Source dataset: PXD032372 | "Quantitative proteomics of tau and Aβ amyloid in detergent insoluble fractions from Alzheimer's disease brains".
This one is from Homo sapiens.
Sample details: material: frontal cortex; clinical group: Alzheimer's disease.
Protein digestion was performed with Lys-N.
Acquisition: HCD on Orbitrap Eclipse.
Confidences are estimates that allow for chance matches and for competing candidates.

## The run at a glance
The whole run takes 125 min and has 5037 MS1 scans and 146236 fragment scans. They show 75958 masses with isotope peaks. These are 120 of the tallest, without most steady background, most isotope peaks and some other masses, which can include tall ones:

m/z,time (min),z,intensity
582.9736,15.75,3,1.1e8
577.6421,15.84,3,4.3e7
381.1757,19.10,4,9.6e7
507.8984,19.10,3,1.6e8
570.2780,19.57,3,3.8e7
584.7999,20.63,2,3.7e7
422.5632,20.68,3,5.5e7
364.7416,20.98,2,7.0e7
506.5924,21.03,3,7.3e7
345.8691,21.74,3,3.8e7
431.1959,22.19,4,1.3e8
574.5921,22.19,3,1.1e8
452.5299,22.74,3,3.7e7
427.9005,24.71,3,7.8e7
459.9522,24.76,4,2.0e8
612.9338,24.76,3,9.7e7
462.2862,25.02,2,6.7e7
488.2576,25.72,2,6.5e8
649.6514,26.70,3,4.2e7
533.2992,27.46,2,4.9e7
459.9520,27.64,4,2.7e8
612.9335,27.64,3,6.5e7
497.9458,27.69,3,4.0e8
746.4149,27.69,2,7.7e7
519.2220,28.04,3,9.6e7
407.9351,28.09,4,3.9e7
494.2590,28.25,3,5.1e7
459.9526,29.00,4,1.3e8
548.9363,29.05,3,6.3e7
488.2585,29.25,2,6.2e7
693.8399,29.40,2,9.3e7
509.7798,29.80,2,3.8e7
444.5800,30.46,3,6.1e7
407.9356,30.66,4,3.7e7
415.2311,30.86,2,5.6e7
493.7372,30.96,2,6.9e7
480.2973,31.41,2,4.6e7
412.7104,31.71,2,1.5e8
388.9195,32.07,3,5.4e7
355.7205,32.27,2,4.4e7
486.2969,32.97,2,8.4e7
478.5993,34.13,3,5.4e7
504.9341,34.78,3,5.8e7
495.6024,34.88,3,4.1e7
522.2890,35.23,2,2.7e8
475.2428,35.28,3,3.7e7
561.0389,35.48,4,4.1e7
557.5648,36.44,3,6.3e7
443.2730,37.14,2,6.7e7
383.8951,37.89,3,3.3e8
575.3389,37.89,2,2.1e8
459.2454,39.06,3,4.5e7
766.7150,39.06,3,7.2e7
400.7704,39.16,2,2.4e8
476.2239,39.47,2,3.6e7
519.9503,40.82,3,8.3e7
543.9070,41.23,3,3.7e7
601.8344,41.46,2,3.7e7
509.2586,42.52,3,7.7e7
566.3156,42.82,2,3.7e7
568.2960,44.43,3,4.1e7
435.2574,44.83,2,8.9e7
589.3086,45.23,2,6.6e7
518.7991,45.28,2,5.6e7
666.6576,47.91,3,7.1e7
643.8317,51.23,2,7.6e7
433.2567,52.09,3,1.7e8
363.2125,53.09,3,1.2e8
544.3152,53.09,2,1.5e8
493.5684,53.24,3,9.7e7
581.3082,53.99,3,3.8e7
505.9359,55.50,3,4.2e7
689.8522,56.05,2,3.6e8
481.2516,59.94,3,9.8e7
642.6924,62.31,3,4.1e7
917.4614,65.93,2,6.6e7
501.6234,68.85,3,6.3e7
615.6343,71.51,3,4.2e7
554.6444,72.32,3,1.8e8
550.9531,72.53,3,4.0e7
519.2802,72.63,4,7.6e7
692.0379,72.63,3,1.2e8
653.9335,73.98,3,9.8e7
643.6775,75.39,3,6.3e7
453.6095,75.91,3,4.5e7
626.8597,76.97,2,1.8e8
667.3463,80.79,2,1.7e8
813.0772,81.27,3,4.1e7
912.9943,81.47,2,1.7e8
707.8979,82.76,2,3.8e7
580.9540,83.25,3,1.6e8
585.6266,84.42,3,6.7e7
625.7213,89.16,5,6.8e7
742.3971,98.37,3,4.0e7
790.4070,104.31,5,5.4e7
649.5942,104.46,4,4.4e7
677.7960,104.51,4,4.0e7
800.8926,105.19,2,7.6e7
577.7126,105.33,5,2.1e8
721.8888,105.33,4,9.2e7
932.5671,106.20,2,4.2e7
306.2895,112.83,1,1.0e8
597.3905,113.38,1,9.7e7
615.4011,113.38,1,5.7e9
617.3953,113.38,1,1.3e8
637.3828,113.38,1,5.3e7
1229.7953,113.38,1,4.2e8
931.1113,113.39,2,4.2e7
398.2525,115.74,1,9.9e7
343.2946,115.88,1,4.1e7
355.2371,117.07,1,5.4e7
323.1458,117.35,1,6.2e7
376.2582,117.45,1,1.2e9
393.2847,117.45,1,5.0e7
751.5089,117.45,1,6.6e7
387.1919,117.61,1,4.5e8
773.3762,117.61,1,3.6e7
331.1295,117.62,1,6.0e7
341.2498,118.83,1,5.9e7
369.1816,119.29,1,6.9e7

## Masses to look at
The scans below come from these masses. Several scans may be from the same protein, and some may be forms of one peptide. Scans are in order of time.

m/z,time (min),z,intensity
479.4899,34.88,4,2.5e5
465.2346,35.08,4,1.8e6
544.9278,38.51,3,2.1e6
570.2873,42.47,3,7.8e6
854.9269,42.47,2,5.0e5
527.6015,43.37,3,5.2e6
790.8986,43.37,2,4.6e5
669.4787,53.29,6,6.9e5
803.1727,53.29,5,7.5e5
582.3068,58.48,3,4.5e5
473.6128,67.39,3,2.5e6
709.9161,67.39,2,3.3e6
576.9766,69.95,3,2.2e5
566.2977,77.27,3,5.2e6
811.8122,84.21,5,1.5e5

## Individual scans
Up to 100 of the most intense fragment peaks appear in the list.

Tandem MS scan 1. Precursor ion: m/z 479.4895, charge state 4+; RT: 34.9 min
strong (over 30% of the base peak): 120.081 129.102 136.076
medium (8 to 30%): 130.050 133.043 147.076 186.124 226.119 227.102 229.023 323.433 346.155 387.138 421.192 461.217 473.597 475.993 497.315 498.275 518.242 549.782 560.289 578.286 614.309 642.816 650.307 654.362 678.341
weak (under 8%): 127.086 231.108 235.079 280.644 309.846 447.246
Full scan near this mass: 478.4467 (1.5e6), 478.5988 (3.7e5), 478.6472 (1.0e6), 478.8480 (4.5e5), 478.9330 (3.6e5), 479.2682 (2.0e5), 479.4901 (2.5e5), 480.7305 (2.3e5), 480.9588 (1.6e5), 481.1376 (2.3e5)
Marked peaks: 461.217 -> y(4), 231.108 -> y(4)²⁺, 560.289 -> y(5), 280.644 -> y(5)²⁺, 498.275 -> b(9)²⁺, 578.286 -> b(10)²⁺, 642.816 -> b(11)²⁺, 678.341 -> b(12)²⁺, 133.043 -> C(cam) immonium
Peptide call: KAVGD(cam)KLPEC(cam)EAVC(cam)GKP
Confidence: 10%
Other contenders: KAVGDK(cam)LPEC(cam)EAVC(cam)GKP - 10%; KAVGDKLPE(cam)C(cam)EAVC(cam)GKP - 5%
The peaks do not settle the modification site.

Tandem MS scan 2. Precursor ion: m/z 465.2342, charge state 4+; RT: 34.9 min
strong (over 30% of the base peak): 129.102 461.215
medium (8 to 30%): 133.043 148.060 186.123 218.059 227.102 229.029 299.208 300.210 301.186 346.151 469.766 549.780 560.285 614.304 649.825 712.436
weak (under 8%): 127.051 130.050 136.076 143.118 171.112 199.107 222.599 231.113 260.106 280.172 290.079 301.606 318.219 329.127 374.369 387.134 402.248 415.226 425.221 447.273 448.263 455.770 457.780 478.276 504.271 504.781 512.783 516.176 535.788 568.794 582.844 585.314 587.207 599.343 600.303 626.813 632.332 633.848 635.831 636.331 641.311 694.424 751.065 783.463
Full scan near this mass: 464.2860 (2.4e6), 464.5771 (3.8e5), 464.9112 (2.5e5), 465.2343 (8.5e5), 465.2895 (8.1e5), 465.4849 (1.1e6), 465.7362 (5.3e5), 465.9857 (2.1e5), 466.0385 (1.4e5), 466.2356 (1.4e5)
Marked peaks: 301.186 -> y(3), 461.215 -> y(4), 231.113 -> y(4)²⁺, 560.285 -> y(5), 299.208 -> b(3), 599.343 -> b(6), 712.436 -> b(7), 469.766 -> b(9)²⁺, 549.780 -> b(10)²⁺, 614.304 -> b(11)²⁺, 649.825 -> b(12)²⁺, 222.599 -> y(4)-NH3²⁺, 694.424 -> b(7)-H2O, 641.311 -> b(12)-NH3²⁺, 346.151 -> C(cam)GK internal, 387.134 -> PEC(cam) internal, 516.176 -> PEC(cam)E internal, 133.043 -> C(cam) immonium
Peptide call: KAVGDKLPEC(cam)EAVC(cam)GKP
Confidence: 99%
Other contenders: none

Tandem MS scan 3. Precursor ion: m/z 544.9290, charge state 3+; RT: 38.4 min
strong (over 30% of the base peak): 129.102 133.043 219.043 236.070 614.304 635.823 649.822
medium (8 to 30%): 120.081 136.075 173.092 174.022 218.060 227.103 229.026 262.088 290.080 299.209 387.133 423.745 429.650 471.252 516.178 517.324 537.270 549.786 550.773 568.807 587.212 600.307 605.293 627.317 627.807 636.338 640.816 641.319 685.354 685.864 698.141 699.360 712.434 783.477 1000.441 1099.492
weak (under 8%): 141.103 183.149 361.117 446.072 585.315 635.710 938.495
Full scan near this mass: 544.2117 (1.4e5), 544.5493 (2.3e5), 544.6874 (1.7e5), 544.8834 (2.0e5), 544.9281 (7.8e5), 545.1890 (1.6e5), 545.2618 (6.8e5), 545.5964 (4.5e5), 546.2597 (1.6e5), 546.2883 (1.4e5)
Relative to scan 2, this peptide measures about 225.14 Da lighter. Shared peaks include scan 2's b(3), b(7), b(10)²⁺, b(11)²⁺ and b(12)²⁺. Shifted by that mass: scan 2's y(4) to 236.070 (y(2) here).
Marked peaks: 236.070 -> y(2), 299.209 -> b(3), 471.252 -> b(5), 712.434 -> b(7), 549.786 -> b(10)²⁺, 614.304 -> b(11)²⁺, 649.822 -> b(12)²⁺, 699.360 -> b(13)²⁺, 218.060 -> y(2)-H2O, 141.103 -> b(3)-H2O²⁺, 605.293 -> b(11)-H2O²⁺, 640.816 -> b(12)-H2O²⁺, 641.319 -> b(12)-NH3²⁺, 361.117 -> C(cam)EA internal, 387.133 -> PEC(cam) internal, 516.178 -> PEC(cam)E internal, 587.212 -> PEC(cam)EA internal, 133.043 -> C(cam) immonium
Peptide call: KAVGDKLPEC(cam)EAVC(cam)G
Confidence: 99%
Other contenders: none

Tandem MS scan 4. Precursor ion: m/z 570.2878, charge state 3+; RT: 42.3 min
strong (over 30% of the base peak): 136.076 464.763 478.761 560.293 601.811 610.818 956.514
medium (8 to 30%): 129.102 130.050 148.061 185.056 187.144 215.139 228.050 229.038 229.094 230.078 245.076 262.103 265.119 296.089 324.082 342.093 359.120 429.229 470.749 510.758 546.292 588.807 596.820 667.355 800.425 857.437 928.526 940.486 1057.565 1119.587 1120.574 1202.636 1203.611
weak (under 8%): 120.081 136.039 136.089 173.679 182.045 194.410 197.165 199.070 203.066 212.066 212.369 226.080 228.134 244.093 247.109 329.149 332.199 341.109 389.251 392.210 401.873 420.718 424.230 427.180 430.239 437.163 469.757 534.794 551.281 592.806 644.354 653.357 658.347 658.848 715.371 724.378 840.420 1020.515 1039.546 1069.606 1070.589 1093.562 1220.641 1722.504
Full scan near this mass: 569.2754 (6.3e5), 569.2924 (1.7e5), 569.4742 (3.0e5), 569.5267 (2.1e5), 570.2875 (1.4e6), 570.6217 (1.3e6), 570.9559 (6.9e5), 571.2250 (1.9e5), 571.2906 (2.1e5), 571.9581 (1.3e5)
Marked peaks: 148.061 -> y(1), 262.103 -> y(2), 800.425 -> b(7), 857.437 -> b(8), 429.229 -> b(8)²⁺, 956.514 -> b(9), 478.761 -> b(9)²⁺, 1119.587 -> b(10), 560.293 -> b(10)²⁺, 1220.641 -> b(11), 610.818 -> b(11)²⁺, 667.355 -> b(12)²⁺, 724.378 -> b(13)²⁺, 130.050 -> y(1)-H2O, 244.093 -> y(2)-H2O, 245.076 -> y(2)-NH3, 359.120 -> y(3)-NH3, 392.210 -> b(7)-NH3²⁺, 840.420 -> b(8)-NH3, 420.718 -> b(8)-NH3²⁺, 469.757 -> b(9)-H2O²⁺, 551.281 -> b(10)-H2O²⁺, 1203.611 -> b(11)-NH3, 601.811 -> b(11)-H2O²⁺, 658.347 -> b(12)-H2O²⁺, 658.848 -> b(12)-NH3²⁺, 715.371 -> b(13)-H2O²⁺, 928.526 -> a(9), 187.144 -> TL-CO internal, 215.139 -> TL internal, 228.134 -> LN internal, 229.094 -> NN internal, 230.078 -> GDG internal, 247.109 -> YT-H2O internal, 265.119 -> YT internal, 136.076 -> Y immonium
Peptide call: KLRTEGDGVYTLNNE
Confidence: 99%
Other contenders: none

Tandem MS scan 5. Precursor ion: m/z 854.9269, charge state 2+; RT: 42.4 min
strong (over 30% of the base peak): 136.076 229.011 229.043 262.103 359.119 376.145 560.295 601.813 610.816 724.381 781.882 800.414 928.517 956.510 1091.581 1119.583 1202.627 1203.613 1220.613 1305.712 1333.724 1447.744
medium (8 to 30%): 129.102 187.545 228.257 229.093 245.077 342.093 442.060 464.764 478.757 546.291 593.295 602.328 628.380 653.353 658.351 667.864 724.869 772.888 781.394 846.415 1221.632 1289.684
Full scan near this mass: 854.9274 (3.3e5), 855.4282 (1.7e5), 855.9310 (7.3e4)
The same neutral mass as scan 4, at another charge and at about the same time. Recurring here: scan 4's b(7), b(9), b(9)²⁺, b(10), b(10)²⁺, b(11)²⁺, b(13)²⁺ and y(2).
Marked peaks: 262.103 -> y(2), 376.145 -> y(3), 628.380 -> b(5), 800.414 -> b(7), 956.510 -> b(9), 478.757 -> b(9)²⁺, 1119.583 -> b(10), 560.295 -> b(10)²⁺, 1220.613 -> b(11), 610.816 -> b(11)²⁺, 1333.724 -> b(12), 1447.744 -> b(13), 724.381 -> b(13)²⁺, 781.394 -> b(14)²⁺, 245.077 -> y(2)-NH3, 359.119 -> y(3)-NH3, 781.882 -> y(14)-H2O²⁺, 1202.627 -> b(11)-H2O, 1203.613 -> b(11)-NH3, 601.813 -> b(11)-H2O²⁺, 658.351 -> b(12)-H2O²⁺, 772.888 -> b(14)-NH3²⁺, 928.517 -> a(9), 1091.581 -> a(10), 1305.712 -> a(12), 846.415 -> precursor-NH3²⁺, 229.093 -> NN internal, 136.076 -> Y immonium
Peptide call: KLRTEGDGVYTLNNE
Confidence: 99%
Other contenders: none

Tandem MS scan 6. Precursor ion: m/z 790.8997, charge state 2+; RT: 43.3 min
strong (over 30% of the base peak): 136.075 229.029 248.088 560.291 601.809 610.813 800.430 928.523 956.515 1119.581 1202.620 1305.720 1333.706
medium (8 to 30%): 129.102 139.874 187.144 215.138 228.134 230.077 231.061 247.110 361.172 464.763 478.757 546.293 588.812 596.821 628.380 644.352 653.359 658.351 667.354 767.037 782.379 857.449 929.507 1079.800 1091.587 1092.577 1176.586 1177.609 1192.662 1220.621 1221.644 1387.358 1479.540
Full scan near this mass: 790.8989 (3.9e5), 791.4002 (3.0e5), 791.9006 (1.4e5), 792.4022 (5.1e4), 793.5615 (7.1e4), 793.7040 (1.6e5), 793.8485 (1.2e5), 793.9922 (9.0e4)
Marked peaks: 248.088 -> y(2), 361.172 -> y(3), 628.380 -> b(5), 800.430 -> b(7), 857.449 -> b(8), 956.515 -> b(9), 478.757 -> b(9)²⁺, 1119.581 -> b(10), 560.291 -> b(10)²⁺, 1220.621 -> b(11), 610.813 -> b(11)²⁺, 1333.706 -> b(12), 667.354 -> b(12)²⁺, 230.077 -> y(2)-H2O, 231.061 -> y(2)-NH3, 1202.620 -> b(11)-H2O, 601.809 -> b(11)-H2O²⁺, 658.351 -> b(12)-H2O²⁺, 928.523 -> a(9), 1091.587 -> a(10), 1305.720 -> a(12), 782.379 -> precursor-NH3²⁺, 187.144 -> TL-CO internal, 215.138 -> TL internal, 228.134 -> LN internal, 136.075 -> Y immonium
Peptide call: KLRTEGDGVYTLND
Confidence: 99%
Other contenders: none

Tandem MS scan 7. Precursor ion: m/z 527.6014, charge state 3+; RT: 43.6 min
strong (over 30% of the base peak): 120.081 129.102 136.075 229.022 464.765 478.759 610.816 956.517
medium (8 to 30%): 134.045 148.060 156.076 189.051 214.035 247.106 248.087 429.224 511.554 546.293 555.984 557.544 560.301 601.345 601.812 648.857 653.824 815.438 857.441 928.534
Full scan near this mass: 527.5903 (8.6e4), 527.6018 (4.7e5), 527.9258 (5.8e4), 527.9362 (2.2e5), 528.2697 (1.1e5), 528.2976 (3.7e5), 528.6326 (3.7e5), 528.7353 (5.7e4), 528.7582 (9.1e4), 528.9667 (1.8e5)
Same neutral mass as scan 6, at another charge and at about the same time. The peaks in common include scan 6's b(8), b(9), b(9)²⁺, b(10)²⁺, b(11)²⁺ and y(2).
Marked peaks: 134.045 -> y(1), 248.087 -> y(2), 857.441 -> b(8), 429.224 -> b(8)²⁺, 956.517 -> b(9), 478.759 -> b(9)²⁺, 560.301 -> b(10)²⁺, 610.816 -> b(11)²⁺, 601.812 -> b(11)-H2O²⁺, 136.075 -> Y immonium
Peptide call: KLRTEGDGVYTLND
Confidence: 90%
Other contenders: none

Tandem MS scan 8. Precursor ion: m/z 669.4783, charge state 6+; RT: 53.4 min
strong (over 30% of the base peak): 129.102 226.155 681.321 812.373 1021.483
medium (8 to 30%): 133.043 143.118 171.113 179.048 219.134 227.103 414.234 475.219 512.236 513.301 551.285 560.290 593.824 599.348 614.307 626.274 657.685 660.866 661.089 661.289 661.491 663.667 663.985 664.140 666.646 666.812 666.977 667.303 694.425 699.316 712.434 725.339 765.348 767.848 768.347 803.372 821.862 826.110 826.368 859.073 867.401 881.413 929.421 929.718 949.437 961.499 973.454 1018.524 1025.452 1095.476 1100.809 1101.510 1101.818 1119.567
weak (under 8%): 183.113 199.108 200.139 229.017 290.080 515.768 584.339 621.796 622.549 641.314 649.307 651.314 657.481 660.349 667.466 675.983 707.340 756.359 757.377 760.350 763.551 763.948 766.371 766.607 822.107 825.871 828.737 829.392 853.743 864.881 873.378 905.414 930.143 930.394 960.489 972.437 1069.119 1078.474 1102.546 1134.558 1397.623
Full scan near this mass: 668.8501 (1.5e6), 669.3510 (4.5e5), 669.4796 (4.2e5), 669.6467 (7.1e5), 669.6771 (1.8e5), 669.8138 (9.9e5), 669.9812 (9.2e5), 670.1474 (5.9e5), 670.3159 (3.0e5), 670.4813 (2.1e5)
Marked peaks: 179.048 -> y(1), 626.274 -> y(4), 725.339 -> y(5), 812.373 -> y(6), 949.437 -> y(7), 475.219 -> y(7)²⁺, 1078.474 -> y(8), 1397.623 -> y(11), 699.316 -> y(11)²⁺, 767.848 -> y(12)²⁺, 512.236 -> y(12)³⁺, 803.372 -> y(13)²⁺, 1021.483 -> y(17)²⁺, 681.321 -> y(17)³⁺, 828.737 -> y(21)³⁺, 905.414 -> y(23)³⁺, 1025.452 -> y(26)³⁺, 1100.809 -> y(28)³⁺, 200.139 -> b(2), 599.348 -> b(6), 712.434 -> b(7), 614.307 -> b(11)²⁺, 707.340 -> b(13)²⁺, 873.378 -> b(16)²⁺, 765.348 -> b(21)³⁺, 290.080 -> y(2)-NH3, 183.113 -> b(2)-NH3, 694.425 -> b(7)-H2O, 641.314 -> b(12)-NH3²⁺, 666.646 -> precursor-NH3⁶⁺, 414.234 -> GDKL internal, 133.043 -> C(cam) immonium, 666.812 -> precursor-NH3⁶⁺ 13C, 666.977 -> precursor-NH3⁶⁺ 13C2, 768.347 -> y(12)²⁺ 13C
Peptide call: KAVGDKLPEC(cam)EADDGC(cam)PKPPEIAHGYVEHSVRYQC(cam)
Confidence: 99%
Other contenders: none

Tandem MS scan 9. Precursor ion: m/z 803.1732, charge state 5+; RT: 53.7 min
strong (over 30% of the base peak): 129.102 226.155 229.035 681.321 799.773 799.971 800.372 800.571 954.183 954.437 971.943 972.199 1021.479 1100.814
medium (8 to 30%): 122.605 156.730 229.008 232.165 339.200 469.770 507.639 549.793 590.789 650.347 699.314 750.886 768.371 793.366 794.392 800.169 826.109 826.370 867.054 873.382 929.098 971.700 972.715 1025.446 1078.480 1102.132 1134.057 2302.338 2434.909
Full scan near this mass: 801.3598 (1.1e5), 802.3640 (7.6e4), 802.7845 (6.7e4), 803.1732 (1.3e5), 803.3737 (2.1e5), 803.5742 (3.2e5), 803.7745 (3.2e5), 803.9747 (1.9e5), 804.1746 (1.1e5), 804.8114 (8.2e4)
Same neutral mass as scan 8, in a different charge state and at about the same time. The peaks in common include scan 8's b(16)²⁺, y(8), y(11)²⁺, y(17)²⁺, y(17)³⁺, y(26)³⁺ and y(28)³⁺.
Marked peaks: 1078.480 -> y(8), 699.314 -> y(11)²⁺, 1021.479 -> y(17)²⁺, 681.321 -> y(17)³⁺, 1134.057 -> y(19)²⁺, 867.054 -> y(22)³⁺, 929.098 -> y(24)³⁺, 1025.446 -> y(26)³⁺, 1100.814 -> y(28)³⁺, 469.770 -> b(9)²⁺, 549.793 -> b(10)²⁺, 793.366 -> b(15)²⁺, 873.382 -> b(16)²⁺, 339.200 -> b(4)-NH3, 799.773 -> precursor-NH3⁵⁺, 799.971 -> precursor-NH3⁵⁺ 13C, 800.169 -> precursor-NH3⁵⁺ 13C2, 800.372 -> precursor-NH3⁵⁺ 13C3
Peptide call: KAVGDKLPEC(cam)EADDGC(cam)PKPPEIAHGYVEHSVRYQC(cam)
Confidence: 90%
Other contenders: none

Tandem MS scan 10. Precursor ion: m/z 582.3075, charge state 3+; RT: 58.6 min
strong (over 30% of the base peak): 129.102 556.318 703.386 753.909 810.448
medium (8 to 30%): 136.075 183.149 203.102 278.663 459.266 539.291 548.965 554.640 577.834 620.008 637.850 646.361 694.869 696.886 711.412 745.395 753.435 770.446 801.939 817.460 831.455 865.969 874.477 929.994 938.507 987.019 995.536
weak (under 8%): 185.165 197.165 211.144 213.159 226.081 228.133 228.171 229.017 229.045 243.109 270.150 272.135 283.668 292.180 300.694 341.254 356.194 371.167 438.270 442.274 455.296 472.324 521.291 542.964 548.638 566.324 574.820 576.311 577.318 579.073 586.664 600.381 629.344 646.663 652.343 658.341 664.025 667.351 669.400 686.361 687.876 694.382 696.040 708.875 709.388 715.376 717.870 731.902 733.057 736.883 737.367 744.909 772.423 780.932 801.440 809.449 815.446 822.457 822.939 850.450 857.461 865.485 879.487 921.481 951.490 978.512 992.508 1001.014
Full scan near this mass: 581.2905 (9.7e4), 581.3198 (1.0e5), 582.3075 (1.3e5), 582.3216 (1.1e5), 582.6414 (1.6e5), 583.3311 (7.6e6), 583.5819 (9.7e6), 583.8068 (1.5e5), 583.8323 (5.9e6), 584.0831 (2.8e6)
Marked peaks: 203.102 -> y(2), 686.361 -> y(6), 228.171 -> b(2), 715.376 -> b(12)²⁺, 211.144 -> b(2)-NH3, 576.311 -> precursor-H2O³⁺
Peptide call: KVSVNERVM(ox)PIC(cam)LPS
Confidence: 90%
Other contenders: none

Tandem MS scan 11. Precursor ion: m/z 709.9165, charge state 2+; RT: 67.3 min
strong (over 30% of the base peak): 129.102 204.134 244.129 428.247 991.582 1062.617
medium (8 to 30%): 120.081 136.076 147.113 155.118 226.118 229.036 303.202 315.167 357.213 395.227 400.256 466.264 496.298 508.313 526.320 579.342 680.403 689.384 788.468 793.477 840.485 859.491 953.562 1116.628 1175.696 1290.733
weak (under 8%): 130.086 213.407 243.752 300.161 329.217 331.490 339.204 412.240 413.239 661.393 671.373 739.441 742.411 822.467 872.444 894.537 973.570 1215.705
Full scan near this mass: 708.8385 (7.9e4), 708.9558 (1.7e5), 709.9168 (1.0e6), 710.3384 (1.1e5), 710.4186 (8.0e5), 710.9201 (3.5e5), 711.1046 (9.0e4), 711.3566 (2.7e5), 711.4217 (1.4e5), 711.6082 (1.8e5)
Marked peaks: 147.113 -> y(1), 204.134 -> y(2), 303.202 -> y(3), 466.264 -> y(4), 579.342 -> y(5), 680.403 -> y(6), 793.477 -> y(7), 894.537 -> y(8), 991.582 -> y(9), 496.298 -> y(9)²⁺, 1062.617 -> y(10), 1175.696 -> y(11), 1290.733 -> y(12), 244.129 -> b(2), 357.213 -> b(3), 428.247 -> b(4), 739.441 -> b(7), 840.485 -> b(8), 953.562 -> b(9), 1116.628 -> b(10), 1215.705 -> b(11), 129.102 -> y(1)-H2O, 130.086 -> y(1)-NH3, 973.570 -> y(9)-H2O, 226.118 -> b(2)-H2O, 339.204 -> b(3)-H2O, 822.467 -> b(8)-H2O, 329.217 -> a(3), 400.256 -> a(4), 413.239 -> PTLT internal, 526.320 -> PTLTL internal, 689.384 -> PTLTLY internal, 136.076 -> Y immonium
Peptide call: KDIAPTLTLYVGK
Confidence: 99%
Other contenders: none

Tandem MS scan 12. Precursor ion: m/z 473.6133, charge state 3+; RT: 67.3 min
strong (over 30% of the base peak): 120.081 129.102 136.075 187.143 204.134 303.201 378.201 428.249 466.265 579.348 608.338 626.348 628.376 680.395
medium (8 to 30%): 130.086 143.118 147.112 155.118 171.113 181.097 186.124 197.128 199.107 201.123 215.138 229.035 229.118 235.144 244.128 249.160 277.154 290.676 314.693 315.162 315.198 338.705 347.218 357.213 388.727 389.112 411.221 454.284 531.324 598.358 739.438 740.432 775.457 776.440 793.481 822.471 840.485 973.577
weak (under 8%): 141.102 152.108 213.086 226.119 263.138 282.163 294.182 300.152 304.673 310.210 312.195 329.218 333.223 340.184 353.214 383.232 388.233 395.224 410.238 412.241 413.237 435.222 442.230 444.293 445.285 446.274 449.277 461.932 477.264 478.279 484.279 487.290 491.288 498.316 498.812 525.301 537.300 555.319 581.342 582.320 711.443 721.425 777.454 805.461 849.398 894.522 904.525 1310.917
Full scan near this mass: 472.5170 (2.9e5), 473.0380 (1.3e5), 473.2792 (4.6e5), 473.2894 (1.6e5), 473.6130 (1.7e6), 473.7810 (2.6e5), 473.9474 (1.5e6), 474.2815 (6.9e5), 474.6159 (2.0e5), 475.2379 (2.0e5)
The same neutral mass as scan 11, in a different charge state and at about the same time. The peaks in common include that scan's y(1), y(2), y(3), y(4), y(5), y(6), y(7) and y(8).
Marked peaks: 147.112 -> y(1), 204.134 -> y(2), 303.201 -> y(3), 466.265 -> y(4), 579.348 -> y(5), 680.395 -> y(6), 793.481 -> y(7), 894.522 -> y(8), 244.128 -> b(2), 357.213 -> b(3), 428.249 -> b(4), 525.301 -> b(5), 626.348 -> b(6), 739.438 -> b(7), 840.485 -> b(8), 129.102 -> y(1)-H2O, 130.086 -> y(1)-NH3, 186.124 -> y(2)-H2O, 388.727 -> y(7)-NH3²⁺, 973.577 -> y(9)-H2O, 487.290 -> y(9)-H2O²⁺, 226.119 -> b(2)-H2O, 340.184 -> b(3)-NH3, 410.238 -> b(4)-H2O, 411.221 -> b(4)-NH3, 608.338 -> b(6)-H2O, 304.673 -> b(6)-H2O²⁺, 721.425 -> b(7)-H2O, 822.471 -> b(8)-H2O, 329.218 -> a(3), 598.358 -> a(6), 171.113 -> PT-CO internal, 181.097 -> PT-H2O internal, 187.143 -> TL-CO internal, 197.128 -> TL-H2O internal, 199.107 -> PT internal, 201.123 -> DI-CO internal, 215.138 -> TL internal, 229.118 -> DI internal, 235.144 -> YV-CO internal, 249.160 -> LY-CO internal, 263.138 -> YV internal, 277.154 -> LY internal, 300.152 -> DIA internal, 378.201 -> TLY internal, 413.237 -> PTLT internal, 491.288 -> LTLY internal, 136.075 -> Y immonium
Peptide call: KDIAPTLTLYVGK
Confidence: 99%
Other contenders: none

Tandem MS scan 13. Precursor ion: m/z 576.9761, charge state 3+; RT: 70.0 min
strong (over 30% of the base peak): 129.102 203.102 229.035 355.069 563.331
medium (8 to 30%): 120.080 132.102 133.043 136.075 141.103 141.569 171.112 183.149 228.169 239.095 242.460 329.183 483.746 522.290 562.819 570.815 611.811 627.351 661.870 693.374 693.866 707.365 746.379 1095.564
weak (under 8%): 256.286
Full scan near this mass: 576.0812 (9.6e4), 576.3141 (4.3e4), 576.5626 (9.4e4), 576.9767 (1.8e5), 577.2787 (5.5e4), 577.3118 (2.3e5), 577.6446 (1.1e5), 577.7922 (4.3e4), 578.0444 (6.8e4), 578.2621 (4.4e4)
Against scan 10, this peptide measures about 15.99 Da lighter. The peaks in common include scan 10's b(2) and y(2). Moved by the same mass, divided by the ion's charge: scan 10's b(12)²⁺ to 707.365.
Marked peaks: 203.102 -> y(2), 228.169 -> b(2), 329.183 -> b(6)²⁺, 522.290 -> b(9)²⁺, 570.815 -> b(10)²⁺, 627.351 -> b(11)²⁺, 707.365 -> b(12)²⁺, 133.043 -> C(cam) immonium
Peptide call: KVSVNERVMPIC(cam)LPS
Confidence: 99%
Other contenders: none

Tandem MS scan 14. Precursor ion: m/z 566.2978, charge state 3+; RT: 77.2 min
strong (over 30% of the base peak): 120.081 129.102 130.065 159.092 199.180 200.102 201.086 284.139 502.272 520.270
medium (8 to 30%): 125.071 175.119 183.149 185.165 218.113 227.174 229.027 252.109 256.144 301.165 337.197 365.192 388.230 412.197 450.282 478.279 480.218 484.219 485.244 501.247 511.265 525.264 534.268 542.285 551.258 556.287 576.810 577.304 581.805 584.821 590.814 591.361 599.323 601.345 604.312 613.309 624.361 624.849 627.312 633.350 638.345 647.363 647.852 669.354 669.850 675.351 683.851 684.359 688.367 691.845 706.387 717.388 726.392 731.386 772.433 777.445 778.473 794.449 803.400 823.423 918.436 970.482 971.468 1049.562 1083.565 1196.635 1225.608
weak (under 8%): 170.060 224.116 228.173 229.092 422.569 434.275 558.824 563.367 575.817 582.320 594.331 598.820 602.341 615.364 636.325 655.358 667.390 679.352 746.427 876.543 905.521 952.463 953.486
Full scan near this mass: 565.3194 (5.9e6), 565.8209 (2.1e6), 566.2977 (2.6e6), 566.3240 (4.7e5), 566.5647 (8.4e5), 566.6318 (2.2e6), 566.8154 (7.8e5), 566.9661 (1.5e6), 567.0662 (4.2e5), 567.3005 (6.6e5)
Marked peaks: 218.113 -> y(2), 501.247 -> y(4), 227.174 -> b(2), 478.279 -> b(5), 591.361 -> b(6), 706.387 -> b(7), 905.521 -> b(9), 1049.562 -> b(11), 1196.635 -> b(12), 598.820 -> b(12)²⁺, 647.363 -> b(13)²⁺, 200.102 -> y(2)-H2O, 201.086 -> y(2)-NH3, 484.219 -> y(4)-NH3, 688.367 -> b(7)-H2O, 638.345 -> b(13)-H2O²⁺, 731.386 -> b(14)-H2O²⁺, 199.180 -> a(2), 450.282 -> a(5), 563.367 -> a(6), 252.109 -> GGH internal, 365.192 -> LGGH internal, 412.197 -> PWQ internal, 120.081 -> F immonium, 159.092 -> W immonium, 599.323 -> b(12)²⁺ 13C
Peptide call: ILGGHLDAKGSFPWQA
Confidence: 99%
Other contenders: none

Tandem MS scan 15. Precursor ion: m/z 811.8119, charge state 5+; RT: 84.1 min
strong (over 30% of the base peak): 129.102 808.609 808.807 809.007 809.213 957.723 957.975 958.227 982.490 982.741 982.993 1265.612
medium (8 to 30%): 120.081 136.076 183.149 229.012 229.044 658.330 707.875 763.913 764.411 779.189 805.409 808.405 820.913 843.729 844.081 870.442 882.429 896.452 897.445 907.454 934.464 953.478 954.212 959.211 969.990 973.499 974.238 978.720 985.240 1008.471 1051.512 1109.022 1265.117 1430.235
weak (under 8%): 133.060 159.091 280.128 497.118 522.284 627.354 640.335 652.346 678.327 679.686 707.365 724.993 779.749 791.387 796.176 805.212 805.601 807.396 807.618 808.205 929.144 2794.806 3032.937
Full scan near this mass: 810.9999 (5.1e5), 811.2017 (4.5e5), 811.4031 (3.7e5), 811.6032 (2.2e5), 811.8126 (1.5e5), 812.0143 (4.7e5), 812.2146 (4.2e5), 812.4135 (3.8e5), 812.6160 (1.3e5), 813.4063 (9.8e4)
Against scan 13, the neutral mass is about 2326.12 Da heavier. Recurring here: that scan's b(9)²⁺, b(11)²⁺ and b(12)²⁺.
Marked peaks: 280.128 -> y(2), 678.327 -> y(6), 1008.471 -> y(9), 934.464 -> y(17)²⁺, 969.990 -> y(18)²⁺, 1051.512 -> y(19)²⁺, 1109.022 -> y(20)²⁺, 1265.117 -> y(23)²⁺, 522.284 -> b(9)²⁺, 627.354 -> b(11)²⁺, 707.365 -> b(12)²⁺, 763.913 -> b(13)²⁺, 929.144 -> b(25)³⁺, 640.335 -> b(6)-NH3, 808.205 -> precursor-H2O⁵⁺, 808.405 -> precursor-NH3⁵⁺, 120.081 -> F immonium, 136.076 -> Y immonium, 159.091 -> W immonium, 764.411 -> b(13)²⁺ 13C, 808.609 -> precursor-NH3⁵⁺ 13C, 808.807 -> precursor-NH3⁵⁺ 13C2, 809.007 -> precursor-NH3⁵⁺ 13C3, 1265.612 -> y(23)²⁺ 13C
Peptide call: KVSVNERVMPIC(cam)LPSKDYAEVGRVGYVSGWGRNANF
Confidence: 90%
Other contenders: none

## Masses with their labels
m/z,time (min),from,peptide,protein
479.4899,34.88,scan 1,KAVGD(cam)KLPEC(cam)EAVC(cam)GKP (only a guess),"HP (or a close relative), if the peptide is right"
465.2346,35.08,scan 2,KAVGDKLPEC(cam)EAVC(cam)GKP,HP (or a close relative)
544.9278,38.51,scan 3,KAVGDKLPEC(cam)EAVC(cam)G,HP (or a close relative)
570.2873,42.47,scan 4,KLRTEGDGVYTLNNE,HP
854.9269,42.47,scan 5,KLRTEGDGVYTLNNE,HP
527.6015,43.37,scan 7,KLRTEGDGVYTLND,HP
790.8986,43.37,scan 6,KLRTEGDGVYTLND,HP
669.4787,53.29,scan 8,KAVGDKLPEC(cam)EADDGC(cam)PKPPEIAHGYVEHSVRYQC(cam),HP
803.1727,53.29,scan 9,KAVGDKLPEC(cam)EADDGC(cam)PKPPEIAHGYVEHSVRYQC(cam),HP
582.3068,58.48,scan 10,KVSVNERVM(ox)PIC(cam)LPS,HP
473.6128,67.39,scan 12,KDIAPTLTLYVGK,HP (or a close relative)
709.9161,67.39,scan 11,KDIAPTLTLYVGK,HP (or a close relative)
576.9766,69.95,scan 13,KVSVNERVMPIC(cam)LPS,HP
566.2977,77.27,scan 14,ILGGHLDAKGSFPWQA,HP (or a close relative)
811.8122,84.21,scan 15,KVSVNERVMPIC(cam)LPSKDYAEVGRVGYVSGWGRNANF,HP

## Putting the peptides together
- Scans 2, 3, 4, 5, 6, 7, 8, 9, 10, 11, 12, 13, 14 and 15: 9 peptides of Haptoglobin (HP, P00738). These scans cover residues 57-70, 77-111, 116-130, 136-152, 162-177, 215-227 and 255-290 of its 406 residues. 4 of the peptides could also come from a close relative. Scan 1 may belong here too.